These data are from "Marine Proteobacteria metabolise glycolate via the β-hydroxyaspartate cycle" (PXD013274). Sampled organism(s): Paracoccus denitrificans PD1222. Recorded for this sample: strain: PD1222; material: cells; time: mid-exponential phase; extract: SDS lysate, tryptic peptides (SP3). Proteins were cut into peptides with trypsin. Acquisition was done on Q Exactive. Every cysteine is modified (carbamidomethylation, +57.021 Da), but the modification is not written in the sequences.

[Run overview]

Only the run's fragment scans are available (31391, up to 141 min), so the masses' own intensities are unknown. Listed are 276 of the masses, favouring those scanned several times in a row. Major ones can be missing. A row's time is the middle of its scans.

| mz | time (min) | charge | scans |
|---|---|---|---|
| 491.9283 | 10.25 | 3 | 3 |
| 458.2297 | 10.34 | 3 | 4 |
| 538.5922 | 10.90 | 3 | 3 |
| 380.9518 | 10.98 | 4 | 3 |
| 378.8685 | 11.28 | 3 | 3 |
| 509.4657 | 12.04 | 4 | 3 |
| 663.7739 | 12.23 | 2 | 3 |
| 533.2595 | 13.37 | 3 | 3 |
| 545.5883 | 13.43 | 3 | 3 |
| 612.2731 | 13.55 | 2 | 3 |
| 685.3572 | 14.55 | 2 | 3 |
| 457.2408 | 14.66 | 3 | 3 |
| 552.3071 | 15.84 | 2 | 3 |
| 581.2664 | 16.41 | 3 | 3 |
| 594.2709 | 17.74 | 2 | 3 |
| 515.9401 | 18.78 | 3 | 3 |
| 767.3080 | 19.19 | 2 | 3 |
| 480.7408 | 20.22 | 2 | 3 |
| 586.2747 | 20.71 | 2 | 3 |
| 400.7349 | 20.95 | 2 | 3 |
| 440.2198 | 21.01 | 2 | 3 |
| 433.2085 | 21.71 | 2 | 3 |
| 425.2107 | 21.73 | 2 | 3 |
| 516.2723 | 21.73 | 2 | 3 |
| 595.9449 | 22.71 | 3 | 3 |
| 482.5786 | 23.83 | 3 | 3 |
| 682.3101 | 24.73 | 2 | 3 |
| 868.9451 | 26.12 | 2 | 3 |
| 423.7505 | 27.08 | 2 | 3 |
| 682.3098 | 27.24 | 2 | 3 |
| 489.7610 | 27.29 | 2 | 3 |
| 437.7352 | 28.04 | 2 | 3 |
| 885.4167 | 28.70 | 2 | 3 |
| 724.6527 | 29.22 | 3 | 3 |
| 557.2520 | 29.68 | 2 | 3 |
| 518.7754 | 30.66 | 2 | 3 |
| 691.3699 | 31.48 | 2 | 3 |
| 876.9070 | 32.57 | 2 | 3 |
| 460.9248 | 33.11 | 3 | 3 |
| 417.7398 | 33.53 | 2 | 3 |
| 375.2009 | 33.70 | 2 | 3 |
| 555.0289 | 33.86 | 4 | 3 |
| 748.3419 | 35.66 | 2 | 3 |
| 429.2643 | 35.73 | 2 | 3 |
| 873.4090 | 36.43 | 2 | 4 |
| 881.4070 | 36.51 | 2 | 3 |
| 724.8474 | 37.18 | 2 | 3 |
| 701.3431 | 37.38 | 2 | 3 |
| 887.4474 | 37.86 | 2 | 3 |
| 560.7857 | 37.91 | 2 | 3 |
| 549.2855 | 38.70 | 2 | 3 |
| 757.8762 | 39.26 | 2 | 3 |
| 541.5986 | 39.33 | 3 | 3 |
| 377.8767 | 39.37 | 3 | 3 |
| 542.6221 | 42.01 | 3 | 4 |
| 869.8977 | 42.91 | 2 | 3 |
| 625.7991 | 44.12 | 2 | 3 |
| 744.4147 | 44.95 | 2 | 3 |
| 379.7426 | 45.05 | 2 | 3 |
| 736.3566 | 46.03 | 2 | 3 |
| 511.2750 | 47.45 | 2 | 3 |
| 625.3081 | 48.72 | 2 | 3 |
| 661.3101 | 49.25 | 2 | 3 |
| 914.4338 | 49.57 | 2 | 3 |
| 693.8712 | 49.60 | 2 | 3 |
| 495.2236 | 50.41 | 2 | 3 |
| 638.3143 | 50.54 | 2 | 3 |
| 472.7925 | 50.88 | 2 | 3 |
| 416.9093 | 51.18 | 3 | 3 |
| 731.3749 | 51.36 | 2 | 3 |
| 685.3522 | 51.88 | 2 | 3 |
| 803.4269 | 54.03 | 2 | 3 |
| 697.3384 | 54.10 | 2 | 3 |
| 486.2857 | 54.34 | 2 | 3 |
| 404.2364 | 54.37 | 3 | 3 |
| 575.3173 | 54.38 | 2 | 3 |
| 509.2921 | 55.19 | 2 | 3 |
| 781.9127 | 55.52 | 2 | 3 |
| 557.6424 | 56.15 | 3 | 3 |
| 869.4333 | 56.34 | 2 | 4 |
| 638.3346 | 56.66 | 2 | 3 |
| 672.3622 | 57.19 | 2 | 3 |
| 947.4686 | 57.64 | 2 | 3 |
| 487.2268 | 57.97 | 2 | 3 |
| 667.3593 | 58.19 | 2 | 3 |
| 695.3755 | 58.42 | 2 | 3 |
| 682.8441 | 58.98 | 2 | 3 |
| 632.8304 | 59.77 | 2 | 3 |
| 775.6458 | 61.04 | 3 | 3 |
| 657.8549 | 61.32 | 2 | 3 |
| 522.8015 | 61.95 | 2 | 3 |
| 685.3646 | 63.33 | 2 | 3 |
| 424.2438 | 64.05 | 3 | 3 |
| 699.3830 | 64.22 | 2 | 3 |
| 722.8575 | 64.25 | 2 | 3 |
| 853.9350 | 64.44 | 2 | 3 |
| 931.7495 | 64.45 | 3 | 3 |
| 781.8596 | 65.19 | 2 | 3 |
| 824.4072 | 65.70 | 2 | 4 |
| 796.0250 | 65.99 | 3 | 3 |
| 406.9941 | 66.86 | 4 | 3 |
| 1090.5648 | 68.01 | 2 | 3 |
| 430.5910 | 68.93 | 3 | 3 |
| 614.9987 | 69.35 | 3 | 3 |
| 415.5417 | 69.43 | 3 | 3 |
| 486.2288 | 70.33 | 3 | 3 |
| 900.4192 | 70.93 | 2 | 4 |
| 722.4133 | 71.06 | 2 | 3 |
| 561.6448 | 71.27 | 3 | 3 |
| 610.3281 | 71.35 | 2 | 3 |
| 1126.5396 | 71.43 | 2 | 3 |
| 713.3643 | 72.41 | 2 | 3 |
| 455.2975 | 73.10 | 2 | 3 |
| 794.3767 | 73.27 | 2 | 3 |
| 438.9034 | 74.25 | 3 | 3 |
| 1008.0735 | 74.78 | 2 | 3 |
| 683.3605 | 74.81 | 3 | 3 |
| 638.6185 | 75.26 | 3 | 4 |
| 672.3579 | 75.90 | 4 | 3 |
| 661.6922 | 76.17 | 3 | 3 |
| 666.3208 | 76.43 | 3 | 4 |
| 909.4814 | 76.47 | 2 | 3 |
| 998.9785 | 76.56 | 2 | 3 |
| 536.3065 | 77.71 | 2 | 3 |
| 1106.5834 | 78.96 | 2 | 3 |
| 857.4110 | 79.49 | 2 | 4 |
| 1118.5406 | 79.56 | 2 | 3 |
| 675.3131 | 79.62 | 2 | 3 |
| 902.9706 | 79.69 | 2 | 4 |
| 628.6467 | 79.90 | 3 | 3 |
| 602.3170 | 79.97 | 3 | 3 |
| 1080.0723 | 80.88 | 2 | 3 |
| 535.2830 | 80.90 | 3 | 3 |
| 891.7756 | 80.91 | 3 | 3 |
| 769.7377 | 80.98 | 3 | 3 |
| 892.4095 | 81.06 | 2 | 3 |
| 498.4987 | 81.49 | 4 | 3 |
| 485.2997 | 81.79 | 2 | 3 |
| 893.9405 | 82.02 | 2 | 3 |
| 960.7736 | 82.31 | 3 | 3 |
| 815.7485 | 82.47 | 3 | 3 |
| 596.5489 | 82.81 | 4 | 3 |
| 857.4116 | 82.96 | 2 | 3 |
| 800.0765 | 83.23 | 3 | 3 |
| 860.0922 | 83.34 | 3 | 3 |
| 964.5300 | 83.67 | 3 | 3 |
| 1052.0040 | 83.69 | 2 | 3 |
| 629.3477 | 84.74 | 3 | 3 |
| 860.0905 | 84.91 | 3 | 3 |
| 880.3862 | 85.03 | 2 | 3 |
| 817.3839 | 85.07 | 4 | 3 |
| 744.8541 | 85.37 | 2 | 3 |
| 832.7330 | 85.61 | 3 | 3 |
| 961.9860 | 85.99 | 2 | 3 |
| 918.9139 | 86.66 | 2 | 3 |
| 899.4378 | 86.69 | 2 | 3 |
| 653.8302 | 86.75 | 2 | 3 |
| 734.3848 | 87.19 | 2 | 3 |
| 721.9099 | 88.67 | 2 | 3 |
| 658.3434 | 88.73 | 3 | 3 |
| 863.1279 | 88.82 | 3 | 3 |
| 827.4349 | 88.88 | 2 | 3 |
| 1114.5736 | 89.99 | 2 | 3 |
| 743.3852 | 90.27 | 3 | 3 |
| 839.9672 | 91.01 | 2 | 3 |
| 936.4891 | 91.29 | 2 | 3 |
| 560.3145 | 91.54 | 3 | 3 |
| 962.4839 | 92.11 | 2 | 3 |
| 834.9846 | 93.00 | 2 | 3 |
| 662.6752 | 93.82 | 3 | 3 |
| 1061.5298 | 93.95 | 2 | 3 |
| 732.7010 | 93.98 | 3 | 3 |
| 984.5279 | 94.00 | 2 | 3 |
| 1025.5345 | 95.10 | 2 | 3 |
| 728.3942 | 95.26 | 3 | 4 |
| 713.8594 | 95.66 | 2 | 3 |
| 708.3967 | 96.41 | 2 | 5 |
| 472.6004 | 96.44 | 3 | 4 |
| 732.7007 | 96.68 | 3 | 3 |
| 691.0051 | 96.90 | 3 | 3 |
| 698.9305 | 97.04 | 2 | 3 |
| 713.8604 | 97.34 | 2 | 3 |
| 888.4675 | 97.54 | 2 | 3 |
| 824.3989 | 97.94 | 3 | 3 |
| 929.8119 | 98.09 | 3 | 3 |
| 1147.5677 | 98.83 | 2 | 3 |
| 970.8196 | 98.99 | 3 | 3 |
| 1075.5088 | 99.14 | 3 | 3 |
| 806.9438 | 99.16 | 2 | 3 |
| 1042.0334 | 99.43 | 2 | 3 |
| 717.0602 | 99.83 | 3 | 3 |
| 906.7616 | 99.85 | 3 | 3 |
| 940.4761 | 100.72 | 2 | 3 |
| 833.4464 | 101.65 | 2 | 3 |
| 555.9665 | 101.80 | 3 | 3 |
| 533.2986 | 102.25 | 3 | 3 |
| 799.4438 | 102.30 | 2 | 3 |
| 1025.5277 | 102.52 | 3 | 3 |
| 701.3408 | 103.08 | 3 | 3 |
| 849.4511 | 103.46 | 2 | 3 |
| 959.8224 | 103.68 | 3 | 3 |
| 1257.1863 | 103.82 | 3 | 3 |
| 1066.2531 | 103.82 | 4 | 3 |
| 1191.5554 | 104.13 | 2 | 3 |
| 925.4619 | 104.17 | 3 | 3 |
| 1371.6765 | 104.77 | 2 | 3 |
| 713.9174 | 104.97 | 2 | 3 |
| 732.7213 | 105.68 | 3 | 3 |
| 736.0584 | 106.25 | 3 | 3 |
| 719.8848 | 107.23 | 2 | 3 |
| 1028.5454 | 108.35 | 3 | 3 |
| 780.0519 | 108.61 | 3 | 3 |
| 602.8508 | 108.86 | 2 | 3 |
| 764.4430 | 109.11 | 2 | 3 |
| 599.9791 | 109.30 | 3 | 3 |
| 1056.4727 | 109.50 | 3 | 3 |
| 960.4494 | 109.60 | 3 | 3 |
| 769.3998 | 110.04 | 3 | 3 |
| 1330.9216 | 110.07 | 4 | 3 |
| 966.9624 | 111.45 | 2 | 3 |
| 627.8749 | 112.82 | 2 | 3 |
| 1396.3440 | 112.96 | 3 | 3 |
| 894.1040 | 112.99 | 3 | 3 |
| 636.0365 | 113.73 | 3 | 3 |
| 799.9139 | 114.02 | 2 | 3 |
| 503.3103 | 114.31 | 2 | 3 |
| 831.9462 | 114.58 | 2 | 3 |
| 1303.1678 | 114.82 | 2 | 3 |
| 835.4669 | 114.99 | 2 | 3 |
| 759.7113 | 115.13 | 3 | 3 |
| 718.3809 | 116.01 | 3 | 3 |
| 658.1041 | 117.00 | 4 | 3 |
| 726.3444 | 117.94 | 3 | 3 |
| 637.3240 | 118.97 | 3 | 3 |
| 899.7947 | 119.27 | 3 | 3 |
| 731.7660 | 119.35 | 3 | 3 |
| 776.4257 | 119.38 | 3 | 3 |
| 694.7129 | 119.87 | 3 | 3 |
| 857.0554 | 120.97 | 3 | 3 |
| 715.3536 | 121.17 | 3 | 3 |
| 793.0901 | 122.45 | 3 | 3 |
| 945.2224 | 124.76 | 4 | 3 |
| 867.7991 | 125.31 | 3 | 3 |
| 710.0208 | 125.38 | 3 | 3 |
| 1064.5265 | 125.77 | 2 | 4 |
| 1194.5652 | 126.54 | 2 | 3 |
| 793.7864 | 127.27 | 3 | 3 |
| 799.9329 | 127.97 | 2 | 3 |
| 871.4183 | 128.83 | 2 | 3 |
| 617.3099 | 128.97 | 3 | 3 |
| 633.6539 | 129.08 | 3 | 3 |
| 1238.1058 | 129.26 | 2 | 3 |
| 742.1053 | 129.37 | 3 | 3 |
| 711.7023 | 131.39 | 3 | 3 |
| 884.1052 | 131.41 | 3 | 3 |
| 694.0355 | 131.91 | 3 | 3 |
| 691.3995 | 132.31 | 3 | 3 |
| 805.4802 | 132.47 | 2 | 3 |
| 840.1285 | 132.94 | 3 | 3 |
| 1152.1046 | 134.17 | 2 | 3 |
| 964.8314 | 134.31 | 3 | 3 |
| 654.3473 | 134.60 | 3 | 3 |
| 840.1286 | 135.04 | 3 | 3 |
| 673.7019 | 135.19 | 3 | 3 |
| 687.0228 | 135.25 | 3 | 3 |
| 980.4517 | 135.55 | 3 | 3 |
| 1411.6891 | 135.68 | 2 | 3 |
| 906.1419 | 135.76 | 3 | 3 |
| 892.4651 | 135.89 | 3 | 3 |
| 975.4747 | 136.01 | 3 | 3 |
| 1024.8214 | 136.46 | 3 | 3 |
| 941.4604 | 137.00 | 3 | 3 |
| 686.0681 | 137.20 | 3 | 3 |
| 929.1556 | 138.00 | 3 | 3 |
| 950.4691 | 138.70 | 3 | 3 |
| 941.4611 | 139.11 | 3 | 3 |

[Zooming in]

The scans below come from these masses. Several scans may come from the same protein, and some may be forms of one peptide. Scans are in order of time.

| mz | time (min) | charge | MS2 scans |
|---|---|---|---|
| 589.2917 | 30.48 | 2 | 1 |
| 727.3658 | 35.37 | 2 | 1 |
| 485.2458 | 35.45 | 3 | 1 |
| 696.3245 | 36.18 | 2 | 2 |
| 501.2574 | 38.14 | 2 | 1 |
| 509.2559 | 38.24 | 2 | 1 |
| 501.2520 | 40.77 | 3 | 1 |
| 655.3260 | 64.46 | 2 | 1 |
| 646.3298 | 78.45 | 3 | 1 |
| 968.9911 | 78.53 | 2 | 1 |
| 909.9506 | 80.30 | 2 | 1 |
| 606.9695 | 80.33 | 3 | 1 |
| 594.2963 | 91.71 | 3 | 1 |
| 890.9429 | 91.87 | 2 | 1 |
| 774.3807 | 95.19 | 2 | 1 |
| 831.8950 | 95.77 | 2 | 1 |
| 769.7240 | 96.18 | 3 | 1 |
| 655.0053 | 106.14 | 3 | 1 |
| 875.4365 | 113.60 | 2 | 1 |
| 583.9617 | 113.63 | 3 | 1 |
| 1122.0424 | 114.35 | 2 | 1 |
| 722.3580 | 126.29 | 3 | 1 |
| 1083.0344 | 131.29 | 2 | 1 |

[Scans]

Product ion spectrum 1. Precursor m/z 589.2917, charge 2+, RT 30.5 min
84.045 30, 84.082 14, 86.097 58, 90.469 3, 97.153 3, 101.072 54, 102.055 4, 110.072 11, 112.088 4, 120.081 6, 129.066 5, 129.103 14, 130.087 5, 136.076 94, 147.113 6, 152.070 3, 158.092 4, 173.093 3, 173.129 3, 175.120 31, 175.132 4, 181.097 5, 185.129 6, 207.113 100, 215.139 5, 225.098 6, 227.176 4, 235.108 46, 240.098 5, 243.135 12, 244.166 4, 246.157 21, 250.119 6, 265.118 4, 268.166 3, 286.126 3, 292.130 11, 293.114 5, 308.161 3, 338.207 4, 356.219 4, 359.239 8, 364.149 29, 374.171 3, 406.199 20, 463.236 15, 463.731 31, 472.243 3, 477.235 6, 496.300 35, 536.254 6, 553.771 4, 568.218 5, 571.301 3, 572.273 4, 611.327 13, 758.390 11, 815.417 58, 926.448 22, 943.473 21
Peak assignments: 84.045 immonium Q-NH3, 86.097 immonium L/I, 101.072 immonium Q, 110.072 immonium H, 112.088 immonium R-NH3, 120.081 immonium F, 136.076 immonium Y, 158.092 y1-NH3, 175.120 y1, 185.129 int(IA), 207.113 a2, 235.108 b2, 246.157 y2, 292.130 int(YQ), 359.239 y3, 463.236 y8-H2O^2, 463.731 y8-NH3^2, 472.243 y8^2, 496.300 y4, 553.771 y9^2, 611.327 y5, 758.390 y6, 815.417 y7, 926.448 y8-NH3, 943.473 y8
Proposed sequence: AYQGFDHIAR
Probability: 0.99
From: Threonine synthase (Pden_4315, A1BA35)

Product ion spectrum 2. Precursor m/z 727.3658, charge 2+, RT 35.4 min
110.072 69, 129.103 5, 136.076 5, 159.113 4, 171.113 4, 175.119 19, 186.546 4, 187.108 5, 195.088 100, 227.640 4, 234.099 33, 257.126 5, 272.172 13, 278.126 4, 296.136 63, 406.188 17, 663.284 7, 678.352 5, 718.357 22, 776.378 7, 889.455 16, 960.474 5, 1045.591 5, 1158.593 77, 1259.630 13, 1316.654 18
Peak assignments: 110.072 immonium H, 175.119 y1, 195.088 b2, 278.126 b3-H2O, 296.136 b3, 406.188 y3, 663.284 y6, 678.352 b7, 718.357 precursor-H2O^2, 776.378 y7, 889.455 y8, 1158.593 y11, 1259.630 y12, 1316.654 y13
Proposed sequence: HGTPTAILAADCAR
Probability: 0.99
From: GCN5-related N-acetyltransferase (Pden_1981, A1B3H9)

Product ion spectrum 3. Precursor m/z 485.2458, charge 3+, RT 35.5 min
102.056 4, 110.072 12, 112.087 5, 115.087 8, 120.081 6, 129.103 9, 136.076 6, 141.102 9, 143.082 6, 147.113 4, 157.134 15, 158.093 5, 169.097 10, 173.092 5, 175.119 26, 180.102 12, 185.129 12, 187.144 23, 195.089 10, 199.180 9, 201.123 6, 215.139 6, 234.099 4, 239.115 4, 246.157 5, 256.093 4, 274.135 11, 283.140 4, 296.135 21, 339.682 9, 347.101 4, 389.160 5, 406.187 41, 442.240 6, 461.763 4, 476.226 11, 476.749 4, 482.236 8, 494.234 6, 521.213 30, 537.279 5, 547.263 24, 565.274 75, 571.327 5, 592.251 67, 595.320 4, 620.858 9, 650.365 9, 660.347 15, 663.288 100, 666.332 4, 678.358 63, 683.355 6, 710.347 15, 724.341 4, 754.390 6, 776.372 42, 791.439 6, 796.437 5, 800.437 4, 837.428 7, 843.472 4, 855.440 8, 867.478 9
Same neutral mass as scan 2, at another charge and at about the same time. The peaks in common include that scan's b2, b3, b7, y1, y3, y6 and y7.
Peak assignments: 110.072 immonium H, 112.087 immonium R-NH3, 115.087 int(AA-CO), 143.082 int(AA), 157.134 int(AI-CO), 158.093 y1-NH3, 173.092 int(TA), 175.119 y1, 185.129 int(AI), 195.089 b2, 246.157 y2, 274.135 b6-H2O^2, 283.140 b6^2, 296.135 b3, 339.682 b7^2, 347.101 int(ADC), 389.160 y3-NH3, 406.187 y3, 476.226 b5-H2O, 494.234 b5, 521.213 y4, 537.279 a6, 547.263 b6-H2O, 565.274 b6, 592.251 y5, 650.365 a7, 660.347 b7-H2O, 663.288 y6, 678.358 b7, 776.372 y7, 791.439 b8
Proposed sequence: HGTPTAILAADCAR
Probability: 0.99
From: GCN5-related N-acetyltransferase (Pden_1981, A1B3H9)

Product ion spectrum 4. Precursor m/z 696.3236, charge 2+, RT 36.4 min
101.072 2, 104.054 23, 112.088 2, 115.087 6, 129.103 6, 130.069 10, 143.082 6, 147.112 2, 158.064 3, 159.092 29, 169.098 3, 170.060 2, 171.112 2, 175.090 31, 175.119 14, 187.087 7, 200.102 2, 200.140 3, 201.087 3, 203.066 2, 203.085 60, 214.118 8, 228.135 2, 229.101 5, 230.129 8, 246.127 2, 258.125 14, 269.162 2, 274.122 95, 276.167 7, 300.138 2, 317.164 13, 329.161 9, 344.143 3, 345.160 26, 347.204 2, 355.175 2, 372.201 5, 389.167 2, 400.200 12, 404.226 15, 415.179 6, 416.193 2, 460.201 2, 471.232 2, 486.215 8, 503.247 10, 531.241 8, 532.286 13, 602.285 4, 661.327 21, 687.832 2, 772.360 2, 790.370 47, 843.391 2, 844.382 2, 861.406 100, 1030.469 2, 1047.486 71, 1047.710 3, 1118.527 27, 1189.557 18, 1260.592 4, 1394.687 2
Peak assignments: 101.072 immonium Q, 104.054 immonium M, 112.088 immonium R-NH3, 115.087 int(AA-CO), 143.082 int(AA), 159.092 immonium W, 175.090 a2, 175.119 y1, 201.087 int(AE), 203.085 b2, 214.118 int(AAA), 230.129 int(AW-CO), 246.127 a3, 258.125 int(AW), 274.122 b3, 276.167 y2, 317.164 a4, 329.161 int(AAW), 345.160 b4, 347.204 y3, 400.200 int(AAAW), 404.226 y4, 503.247 a5, 531.241 b5, 532.286 y5, 661.327 y6, 772.360 y7-H2O, 790.370 y7, 843.391 y8-H2O, 844.382 y8-NH3, 861.406 y8, 1030.469 y9-NH3, 1047.486 y9, 1118.527 y10, 1189.557 y11, 1260.592 y12
Proposed sequence: MAAAWAEEQGATR
Probability: 0.99
From: GCN5-related N-acetyltransferase (Pden_1981, A1B3H9)

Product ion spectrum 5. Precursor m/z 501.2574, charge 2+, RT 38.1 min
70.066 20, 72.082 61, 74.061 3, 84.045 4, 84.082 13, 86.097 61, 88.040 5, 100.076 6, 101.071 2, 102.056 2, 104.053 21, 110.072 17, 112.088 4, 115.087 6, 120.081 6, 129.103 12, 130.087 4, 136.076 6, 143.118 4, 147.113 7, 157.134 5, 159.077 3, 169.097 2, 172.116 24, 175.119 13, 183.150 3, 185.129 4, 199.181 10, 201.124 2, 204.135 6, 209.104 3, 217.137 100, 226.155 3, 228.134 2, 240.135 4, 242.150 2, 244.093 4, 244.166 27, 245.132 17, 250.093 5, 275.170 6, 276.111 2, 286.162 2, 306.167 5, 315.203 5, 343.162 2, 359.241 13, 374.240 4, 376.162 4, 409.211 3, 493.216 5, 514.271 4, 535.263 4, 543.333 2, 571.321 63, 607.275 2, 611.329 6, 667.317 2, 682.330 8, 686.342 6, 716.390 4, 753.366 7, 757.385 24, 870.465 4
Peak assignments: 70.066 immonium P, 86.097 immonium L/I, 88.040 immonium D, 104.053 immonium M, 112.088 immonium R-NH3, 157.134 int(IA-CO), 175.119 y1, 185.129 int(IA), 217.137 a2, 245.132 b2, 286.162 y5^2, 359.241 y3, 571.321 y5, 686.342 y6, 757.385 y7, 870.465 y8
Proposed sequence: MIADPDIAR
Probability: 0.99
From: GCN5-related N-acetyltransferase (Pden_1981, A1B3H9)

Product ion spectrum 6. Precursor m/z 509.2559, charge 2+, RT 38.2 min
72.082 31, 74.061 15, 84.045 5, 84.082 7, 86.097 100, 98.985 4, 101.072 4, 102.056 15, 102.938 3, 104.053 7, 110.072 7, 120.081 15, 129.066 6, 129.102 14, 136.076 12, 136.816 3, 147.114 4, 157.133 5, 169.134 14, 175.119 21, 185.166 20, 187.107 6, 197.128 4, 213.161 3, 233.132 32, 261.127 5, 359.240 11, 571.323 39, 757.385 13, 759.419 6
Compared with scan 5, this peptide measures about 16.00 Da heavier. The peaks in common include scan 5's y1, y3, y5 and y7. Moved by the same mass: that scan's b2 to 261.127.
Peak assignments: 86.097 immonium L/I, 104.053 immonium M, 175.119 y1, 197.128 b2-CH4SO, 233.132 a2, 261.127 b2, 359.240 y3, 571.323 y5, 757.385 y7
Proposed sequence: M[+15.9949]IADPDIAR
Probability: 0.98
From: GCN5-related N-acetyltransferase (Pden_1981, A1B3H9)

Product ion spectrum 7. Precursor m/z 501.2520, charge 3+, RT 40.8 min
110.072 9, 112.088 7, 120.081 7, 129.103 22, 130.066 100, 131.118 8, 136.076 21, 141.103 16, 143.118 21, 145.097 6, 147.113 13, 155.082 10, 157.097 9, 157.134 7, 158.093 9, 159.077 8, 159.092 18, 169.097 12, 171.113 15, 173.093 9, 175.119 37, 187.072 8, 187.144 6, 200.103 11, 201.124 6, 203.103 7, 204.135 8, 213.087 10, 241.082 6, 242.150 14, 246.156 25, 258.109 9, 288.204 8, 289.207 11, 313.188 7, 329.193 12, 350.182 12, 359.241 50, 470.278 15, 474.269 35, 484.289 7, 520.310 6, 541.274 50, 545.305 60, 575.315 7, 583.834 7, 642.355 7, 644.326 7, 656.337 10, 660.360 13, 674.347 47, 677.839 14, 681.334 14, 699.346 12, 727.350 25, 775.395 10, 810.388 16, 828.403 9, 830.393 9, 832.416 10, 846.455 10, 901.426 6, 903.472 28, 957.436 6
Peak assignments: 112.088 immonium R-NH3, 145.097 a2, 155.082 b2-H2O, 158.093 y1-NH3, 159.077 int(AD-CO), 159.092 immonium W, 173.093 b2, 175.119 y1, 187.072 int(AD), 213.087 int(PD), 246.156 y2, 329.193 b3, 359.241 y3, 474.269 y4, 541.274 b5, 545.305 y5, 656.337 y6-H2O, 674.347 y6, 727.350 b6, 775.395 y7, 810.388 b7-H2O, 828.403 b7, 957.436 b8
Proposed sequence: ATRPDWTEADIAR
Probability: 0.99
From: GCN5-related N-acetyltransferase (Pden_1981, A1B3H9)

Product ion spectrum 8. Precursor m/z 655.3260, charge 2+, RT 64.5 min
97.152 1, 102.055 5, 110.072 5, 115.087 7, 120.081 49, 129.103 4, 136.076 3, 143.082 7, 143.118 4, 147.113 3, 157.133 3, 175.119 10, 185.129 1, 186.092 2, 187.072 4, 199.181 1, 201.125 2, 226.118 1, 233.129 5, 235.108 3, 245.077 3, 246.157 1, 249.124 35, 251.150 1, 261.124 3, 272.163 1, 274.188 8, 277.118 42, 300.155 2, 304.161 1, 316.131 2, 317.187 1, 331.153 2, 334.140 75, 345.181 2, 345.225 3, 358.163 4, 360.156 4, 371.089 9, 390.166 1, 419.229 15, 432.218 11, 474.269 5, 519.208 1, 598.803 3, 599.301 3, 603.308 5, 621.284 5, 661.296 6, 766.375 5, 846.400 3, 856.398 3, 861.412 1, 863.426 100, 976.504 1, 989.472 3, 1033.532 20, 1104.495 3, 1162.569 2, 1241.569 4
Peak assignments: 102.055 immonium E, 120.081 immonium F, 136.076 immonium Y, 175.119 y1, 187.072 int(EG), 233.129 int(PY-CO), 246.157 y2, 249.124 a2, 261.124 int(PY), 277.118 b2, 300.155 int(EGL), 316.131 b3-H2O, 334.140 b3, 345.225 y3, 358.163 int(EEV), 390.166 int(PYE), 432.218 y7^2, 474.269 y4, 519.208 int(PYEE), 603.308 y5, 766.375 y6, 846.400 y7-NH3, 863.426 y7, 976.504 y8, 1033.532 y9, 1162.569 y10
Proposed sequence: FEGLPYEEVAR
Probability: 0.99
From: Threonine synthase (Pden_4315, A1BA35)

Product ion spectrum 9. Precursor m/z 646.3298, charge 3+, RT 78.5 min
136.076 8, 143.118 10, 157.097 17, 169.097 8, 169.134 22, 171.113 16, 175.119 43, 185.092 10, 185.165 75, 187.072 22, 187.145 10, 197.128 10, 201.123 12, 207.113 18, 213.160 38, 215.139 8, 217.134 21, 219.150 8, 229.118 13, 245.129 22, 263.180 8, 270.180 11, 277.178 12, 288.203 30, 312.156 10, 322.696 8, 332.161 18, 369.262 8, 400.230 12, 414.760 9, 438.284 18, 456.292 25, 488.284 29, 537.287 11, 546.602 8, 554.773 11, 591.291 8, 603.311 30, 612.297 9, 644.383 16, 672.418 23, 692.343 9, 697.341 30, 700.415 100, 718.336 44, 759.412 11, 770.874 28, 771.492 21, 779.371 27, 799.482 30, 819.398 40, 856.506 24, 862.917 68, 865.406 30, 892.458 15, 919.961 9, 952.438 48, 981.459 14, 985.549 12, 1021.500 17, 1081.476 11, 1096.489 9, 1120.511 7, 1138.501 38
Peak assignments: 157.097 int(VG), 175.119 y1, 185.092 int(SP), 185.165 int(VI-CO), 187.072 int(GE), 201.123 int(IS), 213.160 int(VI), 217.134 int(PF-CO), 245.129 int(PF), 277.178 b5^2, 288.203 y2, 332.161 int(SPF), 369.262 b3, 438.284 b4-H2O, 456.292 b4, 488.284 y4, 603.311 y5, 672.418 a6, 700.415 b6, 718.336 y6, 771.492 a7, 799.482 b7, 856.506 b8, 865.406 y7, 952.438 y8, 985.549 b9, 1081.476 y9, 1138.501 y10
Proposed sequence: RVISPFVGESFDDAELR
Probability: 0.99
From: Threonine synthase (Pden_4315, A1BA35)

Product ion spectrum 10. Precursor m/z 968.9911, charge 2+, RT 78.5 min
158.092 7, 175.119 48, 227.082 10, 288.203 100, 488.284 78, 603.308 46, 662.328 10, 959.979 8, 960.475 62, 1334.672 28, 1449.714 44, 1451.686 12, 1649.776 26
Same neutral mass as scan 9, in a different charge state and at about the same time. The peaks in common include that scan's y1, y2, y4 and y5.
Peak assignments: 158.092 y1-NH3, 175.119 y1, 288.203 y2, 488.284 y4, 603.308 y5, 959.979 precursor-H2O^2, 960.475 precursor-NH3^2, 1334.672 b12, 1449.714 b13, 1649.776 b15
Proposed sequence: RVISPFVGESFDDAELR
Probability: 0.90
From: Threonine synthase (Pden_4315, A1BA35)

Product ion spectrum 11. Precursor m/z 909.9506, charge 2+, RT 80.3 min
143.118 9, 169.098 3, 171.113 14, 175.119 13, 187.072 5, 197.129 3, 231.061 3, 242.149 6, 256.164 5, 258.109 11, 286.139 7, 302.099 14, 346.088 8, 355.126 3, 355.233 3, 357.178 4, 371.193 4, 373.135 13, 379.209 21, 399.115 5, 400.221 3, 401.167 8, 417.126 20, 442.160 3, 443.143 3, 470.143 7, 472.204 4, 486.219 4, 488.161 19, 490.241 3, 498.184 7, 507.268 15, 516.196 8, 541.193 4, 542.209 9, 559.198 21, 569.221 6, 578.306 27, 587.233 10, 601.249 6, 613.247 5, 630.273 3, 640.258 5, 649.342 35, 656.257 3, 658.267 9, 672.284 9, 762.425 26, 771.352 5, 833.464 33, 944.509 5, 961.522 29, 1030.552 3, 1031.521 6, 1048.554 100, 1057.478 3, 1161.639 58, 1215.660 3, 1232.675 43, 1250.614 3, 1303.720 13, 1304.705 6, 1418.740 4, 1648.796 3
Peak assignments: 143.118 a2, 171.113 b2, 175.119 y1, 187.072 int(AD), 231.061 int(DD), 256.164 int(AAL), 258.109 int(DAA), 286.139 b3, 302.099 int(ADD), 346.088 int(DDD), 371.193 int(DAAL), 373.135 int(DDAA), 379.209 y3, 400.221 int(ALSQ), 401.167 b4, 417.126 int(ADDD), 490.241 y4-NH3, 498.184 b5-H2O, 507.268 y4, 516.196 b5, 569.221 b6-H2O, 578.306 y5, 587.233 b6, 630.273 a7, 640.258 b7-H2O, 649.342 y6, 658.267 b7, 762.425 y7, 771.352 b8, 833.464 y8, 961.522 y9, 1030.552 y10-H2O, 1031.521 y10-NH3, 1048.554 y10, 1057.478 b11, 1161.639 y11, 1215.660 y12-NH3, 1232.675 y12, 1303.720 y13, 1418.740 y14, 1648.796 y16
Proposed sequence: VADDDAALSQALAAQGFR
Probability: 0.99
From: GCN5-related N-acetyltransferase (Pden_1981, A1B3H9)

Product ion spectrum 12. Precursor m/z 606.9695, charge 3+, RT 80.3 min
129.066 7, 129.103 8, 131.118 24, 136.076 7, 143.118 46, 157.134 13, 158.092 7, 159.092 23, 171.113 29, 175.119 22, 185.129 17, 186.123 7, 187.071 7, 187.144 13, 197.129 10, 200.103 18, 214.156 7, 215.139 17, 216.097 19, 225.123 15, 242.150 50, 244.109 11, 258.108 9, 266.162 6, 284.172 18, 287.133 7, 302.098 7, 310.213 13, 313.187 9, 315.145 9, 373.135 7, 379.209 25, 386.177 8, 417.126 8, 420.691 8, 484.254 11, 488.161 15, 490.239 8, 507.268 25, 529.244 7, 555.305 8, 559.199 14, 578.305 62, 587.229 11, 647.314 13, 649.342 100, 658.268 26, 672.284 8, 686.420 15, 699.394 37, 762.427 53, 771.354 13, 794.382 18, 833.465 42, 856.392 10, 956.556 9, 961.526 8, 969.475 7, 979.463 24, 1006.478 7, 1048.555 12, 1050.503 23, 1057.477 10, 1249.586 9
Same neutral mass as scan 11, in a different charge state and at about the same time. Recurring here: that scan's y3, y4, y5, y6, y7, y8, y9 and y10.
Peak assignments: 143.118 a2, 157.134 int(AL-CO), 158.092 y1-NH3, 171.113 b2, 175.119 y1, 185.129 int(AL), 187.071 int(AD), 200.103 int(QA), 216.097 int(SQ), 258.108 int(DAA), 287.133 int(SQA), 302.098 int(ADD), 313.187 int(QAL), 373.135 int(DDAA), 379.209 y3, 417.126 int(ADDD), 490.239 y4-NH3, 507.268 y4, 578.305 y5, 587.229 b6, 649.342 y6, 658.268 b7, 762.427 y7, 771.354 b8, 833.465 y8, 961.526 y9, 1048.555 y10, 1057.477 b11
Proposed sequence: VADDDAALSQALAAQGFR
Probability: 0.99
From: GCN5-related N-acetyltransferase (Pden_1981, A1B3H9)
Another precursor seems to contribute: IQLTLAQAGQFYAEHK (3+), giving 242.150 b2, 284.172 y2, 484.254 y4, 647.314 y5, 794.382 y6, 979.463 y8, 1050.503 y9

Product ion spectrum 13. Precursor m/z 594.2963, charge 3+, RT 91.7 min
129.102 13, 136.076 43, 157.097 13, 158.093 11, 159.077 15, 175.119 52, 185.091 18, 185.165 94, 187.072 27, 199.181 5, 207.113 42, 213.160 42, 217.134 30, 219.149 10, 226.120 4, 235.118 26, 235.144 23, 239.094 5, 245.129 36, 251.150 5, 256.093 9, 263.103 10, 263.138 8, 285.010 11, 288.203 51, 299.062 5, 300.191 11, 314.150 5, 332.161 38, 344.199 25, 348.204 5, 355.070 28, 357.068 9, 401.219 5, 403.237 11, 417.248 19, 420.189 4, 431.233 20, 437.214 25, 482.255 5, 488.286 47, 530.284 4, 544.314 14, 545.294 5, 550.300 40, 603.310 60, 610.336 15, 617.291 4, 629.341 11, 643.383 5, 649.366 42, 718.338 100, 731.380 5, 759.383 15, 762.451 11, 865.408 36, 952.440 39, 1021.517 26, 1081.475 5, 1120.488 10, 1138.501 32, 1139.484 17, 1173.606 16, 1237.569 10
Relative to scan 9, the neutral mass is about 156.10 Da lighter. Shared peaks include scan 9's y2, y4, y5, y6, y7, y8, y9 and y10. Moved by the same mass: that scan's b3 to 213.160 (b2 here), b4 to 300.191 (b3 here), b6 to 544.314 (b5 here), b7 to 643.383 (b6 here).
Peak assignments: 129.102 int(VG-CO), 157.097 int(VG), 158.093 y1-NH3, 159.077 int(GE-CO), 175.119 y1, 185.091 int(SP), 185.165 a2, 187.072 int(GE), 213.160 b2, 217.134 int(PF-CO), 245.129 int(PF), 263.103 int(FD), 288.203 y2, 300.191 b3, 314.150 int(SPF-H2O), 332.161 int(SPF), 344.199 int(PFV), 401.219 int(PFVG), 417.248 y3, 488.286 y4, 544.314 b5, 603.310 y5, 617.291 int(PFVGES), 643.383 b6, 718.338 y6, 865.408 y7, 952.440 y8, 1081.475 y9, 1120.488 y10-H2O, 1138.501 y10, 1237.569 y11
Proposed sequence: VISPFVGESFDDAELR
Probability: 0.99
From: Threonine synthase (Pden_4315, A1BA35)
Another precursor seems to contribute: YVPHLPAGGEIVLFDR (3+), giving 263.138 b2, 437.214 y3, 550.300 y4, 610.336 b5, 649.366 y5, 762.451 y6, 1021.517 b10

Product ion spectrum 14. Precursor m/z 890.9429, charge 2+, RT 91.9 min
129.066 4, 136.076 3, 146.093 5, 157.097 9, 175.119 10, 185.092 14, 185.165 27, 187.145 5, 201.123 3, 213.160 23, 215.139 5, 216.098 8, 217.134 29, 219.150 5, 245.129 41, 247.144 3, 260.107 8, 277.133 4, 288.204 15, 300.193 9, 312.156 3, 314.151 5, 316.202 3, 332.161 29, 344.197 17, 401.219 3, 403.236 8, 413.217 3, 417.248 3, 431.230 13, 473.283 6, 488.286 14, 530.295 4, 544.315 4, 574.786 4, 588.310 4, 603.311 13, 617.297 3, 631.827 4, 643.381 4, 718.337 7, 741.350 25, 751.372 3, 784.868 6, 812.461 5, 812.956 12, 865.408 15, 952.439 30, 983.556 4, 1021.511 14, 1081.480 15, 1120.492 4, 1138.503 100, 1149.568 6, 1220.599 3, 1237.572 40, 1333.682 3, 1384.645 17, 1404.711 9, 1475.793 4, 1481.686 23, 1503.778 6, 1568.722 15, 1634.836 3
The same neutral mass as scan 13, at another charge and at about the same time. Shared peaks include that scan's y4, y5, y6, y7, y8, y9, y10 and y11.
Peak assignments: 157.097 int(VG), 175.119 y1, 185.092 int(SP), 185.165 a2, 201.123 int(IS), 213.160 b2, 217.134 int(PF-CO), 219.150 int(FV-CO), 245.129 int(PF), 247.144 int(FV), 288.204 y2, 300.193 b3, 314.151 int(SPF-H2O), 332.161 int(SPF), 344.197 int(PFV), 401.219 int(PFVG), 417.248 y3, 431.230 int(SPFV), 488.286 y4, 544.315 b5, 603.311 y5, 617.297 int(PFVGES), 643.381 b6, 718.337 y6, 741.350 y13^2, 784.868 y14^2, 865.408 y7, 952.439 y8, 1081.480 y9, 1120.492 y10-H2O, 1138.503 y10, 1237.572 y11, 1384.645 y12, 1481.686 y13, 1568.722 y14
Proposed sequence: VISPFVGESFDDAELR
Probability: 0.99
From: Threonine synthase (Pden_4315, A1BA35)
Another precursor seems to contribute: TNLEAYIANNDRDSNETDNAFGIGVNYDLGGAR (4+), giving 216.098 b2, 473.283 y5, 588.310 y6, 751.372 y7, 1021.511 y10

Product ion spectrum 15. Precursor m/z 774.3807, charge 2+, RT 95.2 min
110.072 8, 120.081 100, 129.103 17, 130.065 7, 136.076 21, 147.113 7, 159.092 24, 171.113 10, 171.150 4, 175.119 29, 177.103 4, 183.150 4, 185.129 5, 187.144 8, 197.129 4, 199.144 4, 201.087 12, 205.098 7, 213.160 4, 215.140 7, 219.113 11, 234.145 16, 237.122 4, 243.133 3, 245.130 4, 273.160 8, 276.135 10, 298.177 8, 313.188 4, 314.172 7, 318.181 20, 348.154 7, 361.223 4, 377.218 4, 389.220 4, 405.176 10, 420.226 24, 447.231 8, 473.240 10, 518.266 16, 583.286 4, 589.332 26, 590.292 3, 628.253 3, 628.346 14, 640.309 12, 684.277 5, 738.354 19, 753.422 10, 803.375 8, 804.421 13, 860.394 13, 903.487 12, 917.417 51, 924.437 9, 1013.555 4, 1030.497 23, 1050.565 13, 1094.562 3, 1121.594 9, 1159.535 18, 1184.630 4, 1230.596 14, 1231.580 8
Peak assignments: 120.081 immonium F, 129.103 y1-H2O, 136.076 immonium Y, 147.113 y1, 159.092 immonium W, 171.113 b2, 177.103 int(GF-CO), 201.087 int(AE), 205.098 int(GF), 215.140 int(EL-CO), 219.113 int(FA), 234.145 y2, 243.133 int(EL), 276.135 int(GFA), 314.172 int(AEL), 318.181 b3, 348.154 int(FAE), 361.223 a4, 389.220 b4, 405.176 int(GFAE), 420.226 y3, 518.266 b5, 583.286 y4, 640.309 y5, 803.375 y6, 860.394 y7, 917.417 y8, 1030.497 y9, 1159.535 y10, 1230.596 y11
Proposed sequence: LGFAELGGYGYWSK
Probability: 0.99
From: GCN5-related N-acetyltransferase (Pden_1981, A1B3H9)

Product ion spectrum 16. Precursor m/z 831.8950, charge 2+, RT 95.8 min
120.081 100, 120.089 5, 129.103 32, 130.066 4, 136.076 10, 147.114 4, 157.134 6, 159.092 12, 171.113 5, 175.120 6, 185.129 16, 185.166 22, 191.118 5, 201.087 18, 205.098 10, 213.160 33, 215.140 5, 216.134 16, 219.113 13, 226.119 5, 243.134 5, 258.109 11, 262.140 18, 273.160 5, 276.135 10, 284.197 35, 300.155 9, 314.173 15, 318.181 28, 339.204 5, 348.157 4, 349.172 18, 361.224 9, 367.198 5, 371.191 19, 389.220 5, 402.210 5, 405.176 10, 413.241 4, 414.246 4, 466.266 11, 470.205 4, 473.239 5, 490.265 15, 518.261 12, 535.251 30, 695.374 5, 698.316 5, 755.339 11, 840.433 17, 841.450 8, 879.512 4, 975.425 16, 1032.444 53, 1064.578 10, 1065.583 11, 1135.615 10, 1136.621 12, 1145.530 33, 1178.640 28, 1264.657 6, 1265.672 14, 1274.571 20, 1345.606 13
Compared with scan 15, this peptide measures about 115.03 Da heavier. Shared peaks include scan 15's b2, b3, b4 and b5. Moved by the same mass: scan 15's y1 to 262.140 (y2 here), y2 to 349.172 (y3 here), y3 to 535.251 (y4 here), y4 to 698.316 (y5 here), y5 to 755.339 (y6 here).
Peak assignments: 120.081 immonium F, 136.076 immonium Y, 159.092 immonium W, 171.113 b2, 191.118 int(FA-CO), 201.087 int(AE), 205.098 int(GF), 215.140 int(EL-CO), 216.134 int(SK), 219.113 int(FA), 243.134 int(EL), 262.140 y2, 276.135 int(GFA), 300.155 int(ELG), 314.173 int(AEL), 318.181 b3, 348.157 int(FAE), 349.172 y3, 361.224 a4, 371.191 int(AELG), 389.220 b4, 405.176 int(GFAE), 490.265 a5, 518.261 b5, 535.251 y4, 698.316 y5, 755.339 y6, 975.425 y8, 1032.444 y9, 1145.530 y10, 1274.571 y11, 1345.606 y12
Proposed sequence: LGFAELGGYGYWSKD
Probability: 0.99
From: GCN5-related N-acetyltransferase (Pden_1981, A1B3H9)

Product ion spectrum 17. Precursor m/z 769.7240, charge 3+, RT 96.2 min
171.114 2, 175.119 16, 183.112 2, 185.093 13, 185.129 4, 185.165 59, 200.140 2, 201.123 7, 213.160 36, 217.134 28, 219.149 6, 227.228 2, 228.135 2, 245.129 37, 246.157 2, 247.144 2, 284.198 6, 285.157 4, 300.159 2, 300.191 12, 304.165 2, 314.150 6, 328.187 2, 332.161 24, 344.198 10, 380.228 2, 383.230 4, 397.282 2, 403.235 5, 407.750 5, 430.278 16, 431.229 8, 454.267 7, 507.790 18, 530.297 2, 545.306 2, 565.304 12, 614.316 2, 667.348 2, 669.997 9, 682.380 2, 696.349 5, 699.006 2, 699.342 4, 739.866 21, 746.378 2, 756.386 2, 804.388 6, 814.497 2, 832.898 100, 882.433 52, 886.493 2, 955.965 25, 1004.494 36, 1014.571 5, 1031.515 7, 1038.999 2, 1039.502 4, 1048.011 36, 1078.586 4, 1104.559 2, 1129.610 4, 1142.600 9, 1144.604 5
Relative to scan 14, the neutral mass is about 526.28 Da heavier. The peaks in common include that scan's b2, b3 and y1. Shifted by that mass, divided by the ion's charge: scan 14's y2 to 814.497 (y7 here), y4 to 1014.571 (y9 here), y5 to 1129.610 (y10 here), y13^2 to 1004.494 (y18^2 here), y14^2 to 1048.011 (y19^2 here).
Peak assignments: 175.119 y1, 183.112 int(IS-H2O), 185.093 int(SP), 185.129 int(AI), 185.165 a2, 201.123 int(IS), 213.160 b2, 217.134 int(PF-CO), 219.149 int(FV-CO), 245.129 int(PF), 246.157 y2, 247.144 int(FV), 300.159 int(DAI), 300.191 b3, 304.165 int(FVG), 314.150 int(SPF-H2O), 332.161 int(SPF), 344.198 int(PFV), 407.750 y7^2, 430.278 y4, 431.229 int(SPFV), 507.790 y9^2, 545.306 y5, 565.304 y10^2, 669.997 y18^3, 696.349 y12^2, 699.006 y19^3, 699.342 y19^3+i, 739.866 y13^2, 804.388 y14^2, 814.497 y7, 832.898 y15^2, 882.433 y16^2, 955.965 y17^2, 1004.494 y18^2, 1014.571 y9, 1031.515 b19^2, 1038.999 y19-H2O^2, 1039.502 y19-NH3^2, 1048.011 y19^2, 1104.559 y20^2, 1129.610 y10
Proposed sequence: VISPFVGESFDDAELRDAIAR
Probability: 0.99
From: Threonine synthase (Pden_4315, A1BA35)

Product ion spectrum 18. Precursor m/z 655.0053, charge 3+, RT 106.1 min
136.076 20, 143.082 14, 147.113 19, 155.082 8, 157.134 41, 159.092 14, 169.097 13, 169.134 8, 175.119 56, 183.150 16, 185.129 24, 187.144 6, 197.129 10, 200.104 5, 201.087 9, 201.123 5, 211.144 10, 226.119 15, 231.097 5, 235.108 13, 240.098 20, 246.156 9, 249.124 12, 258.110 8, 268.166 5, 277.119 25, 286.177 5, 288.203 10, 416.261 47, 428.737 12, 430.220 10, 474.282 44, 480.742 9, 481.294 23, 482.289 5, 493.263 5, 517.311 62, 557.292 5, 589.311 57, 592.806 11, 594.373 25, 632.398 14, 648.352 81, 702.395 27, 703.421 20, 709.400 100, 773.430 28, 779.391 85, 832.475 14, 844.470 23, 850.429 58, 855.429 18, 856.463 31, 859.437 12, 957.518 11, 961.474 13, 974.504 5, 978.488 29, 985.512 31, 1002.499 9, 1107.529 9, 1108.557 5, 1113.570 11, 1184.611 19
Peak assignments: 157.134 int(LA-CO), 169.097 int(AP), 169.134 int(PV-CO), 175.119 y1, 185.129 int(LA), 197.129 int(PV), 200.104 int(QA), 240.098 int(EQ-H2O), 246.156 y2, 249.124 int(FE-CO), 258.110 int(EQ), 268.166 int(APV), 277.119 int(FE), 416.261 y4, 428.737 b8^2, 480.742 y9-H2O^2, 481.294 b5, 493.263 b9^2, 517.311 y5, 557.292 b10^2, 592.806 b11^2, 594.373 b6, 648.352 y6, 709.400 b7, 779.391 y7, 850.429 y8, 856.463 b8, 957.518 a9, 978.488 y9, 985.512 b9, 1107.529 y10, 1113.570 b10, 1184.611 b11
Proposed sequence: GRAPVLDFEQAMMTGLAR
Probability: 0.90
From: Threonine synthase (Pden_4315, A1BA35)

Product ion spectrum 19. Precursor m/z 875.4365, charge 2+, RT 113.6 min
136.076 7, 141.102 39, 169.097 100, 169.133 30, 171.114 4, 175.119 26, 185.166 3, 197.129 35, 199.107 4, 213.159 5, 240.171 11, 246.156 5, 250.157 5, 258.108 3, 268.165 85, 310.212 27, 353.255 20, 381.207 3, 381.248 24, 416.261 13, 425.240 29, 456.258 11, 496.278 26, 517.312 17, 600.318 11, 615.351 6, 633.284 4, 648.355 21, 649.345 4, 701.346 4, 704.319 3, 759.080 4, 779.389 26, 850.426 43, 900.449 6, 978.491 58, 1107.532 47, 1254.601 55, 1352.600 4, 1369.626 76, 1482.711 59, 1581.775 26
Against scan 18, the neutral mass is about 213.14 Da lighter. Shared peaks include scan 18's y2, y4, y5, y6, y7, y8, y9 and y10. Moved by the same mass: that scan's b5 to 268.165 (b3 here), b10 to 900.449 (b8 here).
Peak assignments: 141.102 a2, 169.097 b2, 169.133 int(PV-CO), 171.114 int(GL), 175.119 y1, 185.166 int(VL-CO), 197.129 int(PV), 213.159 int(VL), 240.171 a3, 246.156 y2, 250.157 b3-H2O, 258.108 int(EQ), 268.165 b3, 310.212 int(PVL), 353.255 a4, 381.248 b4, 416.261 y4, 425.240 int(PVLD), 496.278 b5, 517.312 y5, 648.355 y6, 701.346 int(PVLDFE), 779.389 y7, 850.426 y8, 900.449 b8, 978.491 y9, 1107.532 y10, 1254.601 y11, 1352.600 y12-NH3, 1369.626 y12, 1482.711 y13, 1581.775 y14
Proposed sequence: APVLDFEQAMMTGLAR
Probability: 0.99
From: Threonine synthase (Pden_4315, A1BA35)

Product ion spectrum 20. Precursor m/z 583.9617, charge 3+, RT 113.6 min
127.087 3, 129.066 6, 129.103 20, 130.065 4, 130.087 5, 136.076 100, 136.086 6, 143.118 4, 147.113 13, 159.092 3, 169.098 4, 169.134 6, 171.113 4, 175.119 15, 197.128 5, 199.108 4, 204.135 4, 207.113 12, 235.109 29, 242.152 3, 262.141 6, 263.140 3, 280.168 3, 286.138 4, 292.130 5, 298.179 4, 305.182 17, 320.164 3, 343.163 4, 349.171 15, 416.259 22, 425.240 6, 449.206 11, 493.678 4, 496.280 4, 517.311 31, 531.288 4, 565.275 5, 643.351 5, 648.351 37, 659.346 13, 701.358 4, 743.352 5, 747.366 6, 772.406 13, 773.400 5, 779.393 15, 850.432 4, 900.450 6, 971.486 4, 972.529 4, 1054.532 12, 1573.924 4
The same neutral mass as scan 19, in a different charge state and at about the same time. Recurring here: that scan's b5, b8, y1, y4, y5, y6, y7 and y8.
Peak assignments: 169.098 b2, 175.119 y1, 242.152 int(GLA), 416.259 y4, 425.240 int(PVLD), 496.280 b5, 517.311 y5, 643.351 b6, 648.351 y6, 701.358 int(PVLDFE), 779.393 y7, 850.432 y8, 900.450 b8, 971.486 b9
Proposed sequence: APVLDFEQAMMTGLAR
Probability: 0.99
From: Threonine synthase (Pden_4315, A1BA35)

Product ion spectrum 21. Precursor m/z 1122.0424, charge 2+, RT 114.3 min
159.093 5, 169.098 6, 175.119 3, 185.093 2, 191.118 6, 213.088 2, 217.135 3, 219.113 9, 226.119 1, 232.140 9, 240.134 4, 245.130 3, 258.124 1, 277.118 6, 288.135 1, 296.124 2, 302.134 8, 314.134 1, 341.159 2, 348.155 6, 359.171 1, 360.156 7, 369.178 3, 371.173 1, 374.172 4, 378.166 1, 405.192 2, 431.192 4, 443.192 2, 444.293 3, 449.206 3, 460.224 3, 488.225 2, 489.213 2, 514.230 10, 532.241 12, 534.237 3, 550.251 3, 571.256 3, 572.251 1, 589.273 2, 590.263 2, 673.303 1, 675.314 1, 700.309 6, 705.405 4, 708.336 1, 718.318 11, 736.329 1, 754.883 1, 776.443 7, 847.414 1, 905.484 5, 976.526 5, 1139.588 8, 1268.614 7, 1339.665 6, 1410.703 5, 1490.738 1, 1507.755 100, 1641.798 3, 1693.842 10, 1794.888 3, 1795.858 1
Peak assignments: 159.093 immonium W, 169.098 int(PA), 175.119 y1, 191.118 a2, 219.113 b2, 232.140 y2, 240.134 int(PAA), 277.118 int(FE), 288.135 int(TW), 348.155 b3, 360.156 int(FET-H2O), 369.178 int(PAAE), 378.166 int(FET), 431.192 b4-H2O, 444.293 y4, 449.206 b4, 532.241 b5-H2O, 550.251 b5, 705.405 y7, 708.336 a6, 718.318 b6-H2O, 736.329 b6, 776.443 y8, 847.414 y16^2, 905.484 y9, 976.526 y10, 1139.588 y11, 1339.665 y13, 1410.703 y14, 1490.738 y15-NH3, 1507.755 y15, 1693.842 y16, 1794.888 y17
Proposed sequence: AFETTWPAAEYAEAGGFLVGR
Probability: 0.99
From: GCN5-related N-acetyltransferase (Pden_1981, A1B3H9)

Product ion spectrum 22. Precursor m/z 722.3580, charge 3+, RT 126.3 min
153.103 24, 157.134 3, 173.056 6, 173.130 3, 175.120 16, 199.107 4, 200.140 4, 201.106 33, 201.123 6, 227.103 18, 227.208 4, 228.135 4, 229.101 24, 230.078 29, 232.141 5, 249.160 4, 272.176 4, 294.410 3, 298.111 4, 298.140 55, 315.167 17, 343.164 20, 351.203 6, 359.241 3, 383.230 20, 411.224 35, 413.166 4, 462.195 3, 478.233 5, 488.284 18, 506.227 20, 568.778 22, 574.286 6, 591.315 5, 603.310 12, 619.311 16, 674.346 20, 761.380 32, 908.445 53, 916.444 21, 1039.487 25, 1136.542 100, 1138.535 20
Peak assignments: 173.056 b2, 175.120 y1, 199.107 int(PE-CO), 201.106 int(PM-CO), 227.103 int(PE), 228.135 int(GGL), 229.101 int(PM), 230.078 b3, 298.140 int(PEA), 315.167 a4, 343.164 b4, 359.241 y3, 411.224 int(LPEA), 478.233 a5, 488.284 y4, 506.227 b5, 568.778 y10^2, 591.315 a6, 603.310 y5, 619.311 b6, 674.346 y6, 761.380 y7, 908.445 y8, 916.444 b9, 1039.487 y9, 1136.542 y10
Proposed sequence: DGGLYLPEAIPMFSADEIAR
Probability: 0.99
From: Threonine synthase (Pden_4315, A1BA35)

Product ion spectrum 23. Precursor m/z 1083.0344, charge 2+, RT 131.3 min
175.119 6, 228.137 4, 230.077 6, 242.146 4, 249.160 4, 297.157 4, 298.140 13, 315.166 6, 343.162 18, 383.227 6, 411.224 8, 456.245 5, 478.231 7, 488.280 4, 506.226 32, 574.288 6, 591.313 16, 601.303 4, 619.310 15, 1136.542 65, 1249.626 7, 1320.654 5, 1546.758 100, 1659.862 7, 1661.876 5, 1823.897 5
Same neutral mass as scan 22, in a different charge state, but 5 min later. The peaks in common include scan 22's b3, b4, b5, b6, y1, y4 and y10.
Peak assignments: 175.119 y1, 230.077 b3, 298.140 int(PEA), 315.166 a4, 343.162 b4, 411.224 int(LPEA), 478.231 a5, 488.280 y4, 506.226 b5, 591.313 a6, 601.303 b6-H2O, 619.310 b6, 1136.542 y10, 1249.626 y11, 1320.654 y12, 1546.758 y14
Proposed sequence: DGGLYLPEAIPMFSADEIAR
Probability: 0.90
From: Threonine synthase (Pden_4315, A1BA35)

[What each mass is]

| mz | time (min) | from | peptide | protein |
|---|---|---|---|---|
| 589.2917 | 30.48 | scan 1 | AYQGFDHIAR | Threonine synthase (A1BA35) |
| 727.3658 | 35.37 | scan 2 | HGTPTAILAADCAR | GCN5-related N-acetyltransferase (A1B3H9) |
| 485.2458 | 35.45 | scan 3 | HGTPTAILAADCAR | GCN5-related N-acetyltransferase (A1B3H9) |
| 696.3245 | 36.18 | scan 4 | MAAAWAEEQGATR | GCN5-related N-acetyltransferase (A1B3H9) |
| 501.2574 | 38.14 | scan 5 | MIADPDIAR | GCN5-related N-acetyltransferase (A1B3H9) |
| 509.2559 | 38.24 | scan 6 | M[+15.9949]IADPDIAR | GCN5-related N-acetyltransferase (A1B3H9) |
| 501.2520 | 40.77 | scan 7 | ATRPDWTEADIAR | GCN5-related N-acetyltransferase (A1B3H9) |
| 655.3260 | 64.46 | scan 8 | FEGLPYEEVAR | Threonine synthase (A1BA35) |
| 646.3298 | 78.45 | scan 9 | RVISPFVGESFDDAELR | Threonine synthase (A1BA35) |
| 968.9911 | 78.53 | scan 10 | RVISPFVGESFDDAELR | Threonine synthase (A1BA35) |
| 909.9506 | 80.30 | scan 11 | VADDDAALSQALAAQGFR | GCN5-related N-acetyltransferase (A1B3H9) |
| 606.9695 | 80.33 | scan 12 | VADDDAALSQALAAQGFR | GCN5-related N-acetyltransferase (A1B3H9) |
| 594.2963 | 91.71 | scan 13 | VISPFVGESFDDAELR | Threonine synthase (A1BA35) |
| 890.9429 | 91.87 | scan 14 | VISPFVGESFDDAELR | Threonine synthase (A1BA35) |
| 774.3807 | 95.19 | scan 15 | LGFAELGGYGYWSK | GCN5-related N-acetyltransferase (A1B3H9) |
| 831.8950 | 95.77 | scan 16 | LGFAELGGYGYWSKD | GCN5-related N-acetyltransferase (A1B3H9) |
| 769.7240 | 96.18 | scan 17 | VISPFVGESFDDAELRDAIAR | Threonine synthase (A1BA35) |
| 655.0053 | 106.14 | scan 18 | GRAPVLDFEQAMMTGLAR | Threonine synthase (A1BA35) |
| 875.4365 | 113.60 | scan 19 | APVLDFEQAMMTGLAR | Threonine synthase (A1BA35) |
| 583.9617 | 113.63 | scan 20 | APVLDFEQAMMTGLAR | Threonine synthase (A1BA35) |
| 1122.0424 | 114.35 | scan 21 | AFETTWPAAEYAEAGGFLVGR | GCN5-related N-acetyltransferase (A1B3H9) |
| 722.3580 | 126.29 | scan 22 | DGGLYLPEAIPMFSADEIAR | Threonine synthase (A1BA35) |
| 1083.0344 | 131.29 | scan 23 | DGGLYLPEAIPMFSADEIAR | Threonine synthase (A1BA35) |

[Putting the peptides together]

- Scans 1, 8, 9, 10, 13, 14, 17, 18, 19, 20, 22 and 23: 8 peptides of Threonine synthase (Pden_4315, A1BA35). These scans cover residues 8-88 of its 462 residues.
- Scans 2, 3, 4, 5, 6, 7, 11, 12, 15, 16 and 21: 8 peptides of GCN5-related N-acetyltransferase (Pden_1981, A1B3H9). These scans cover residues 1-30, 43-55, 71-102, 194-206 and 225-239 of its 239 residues.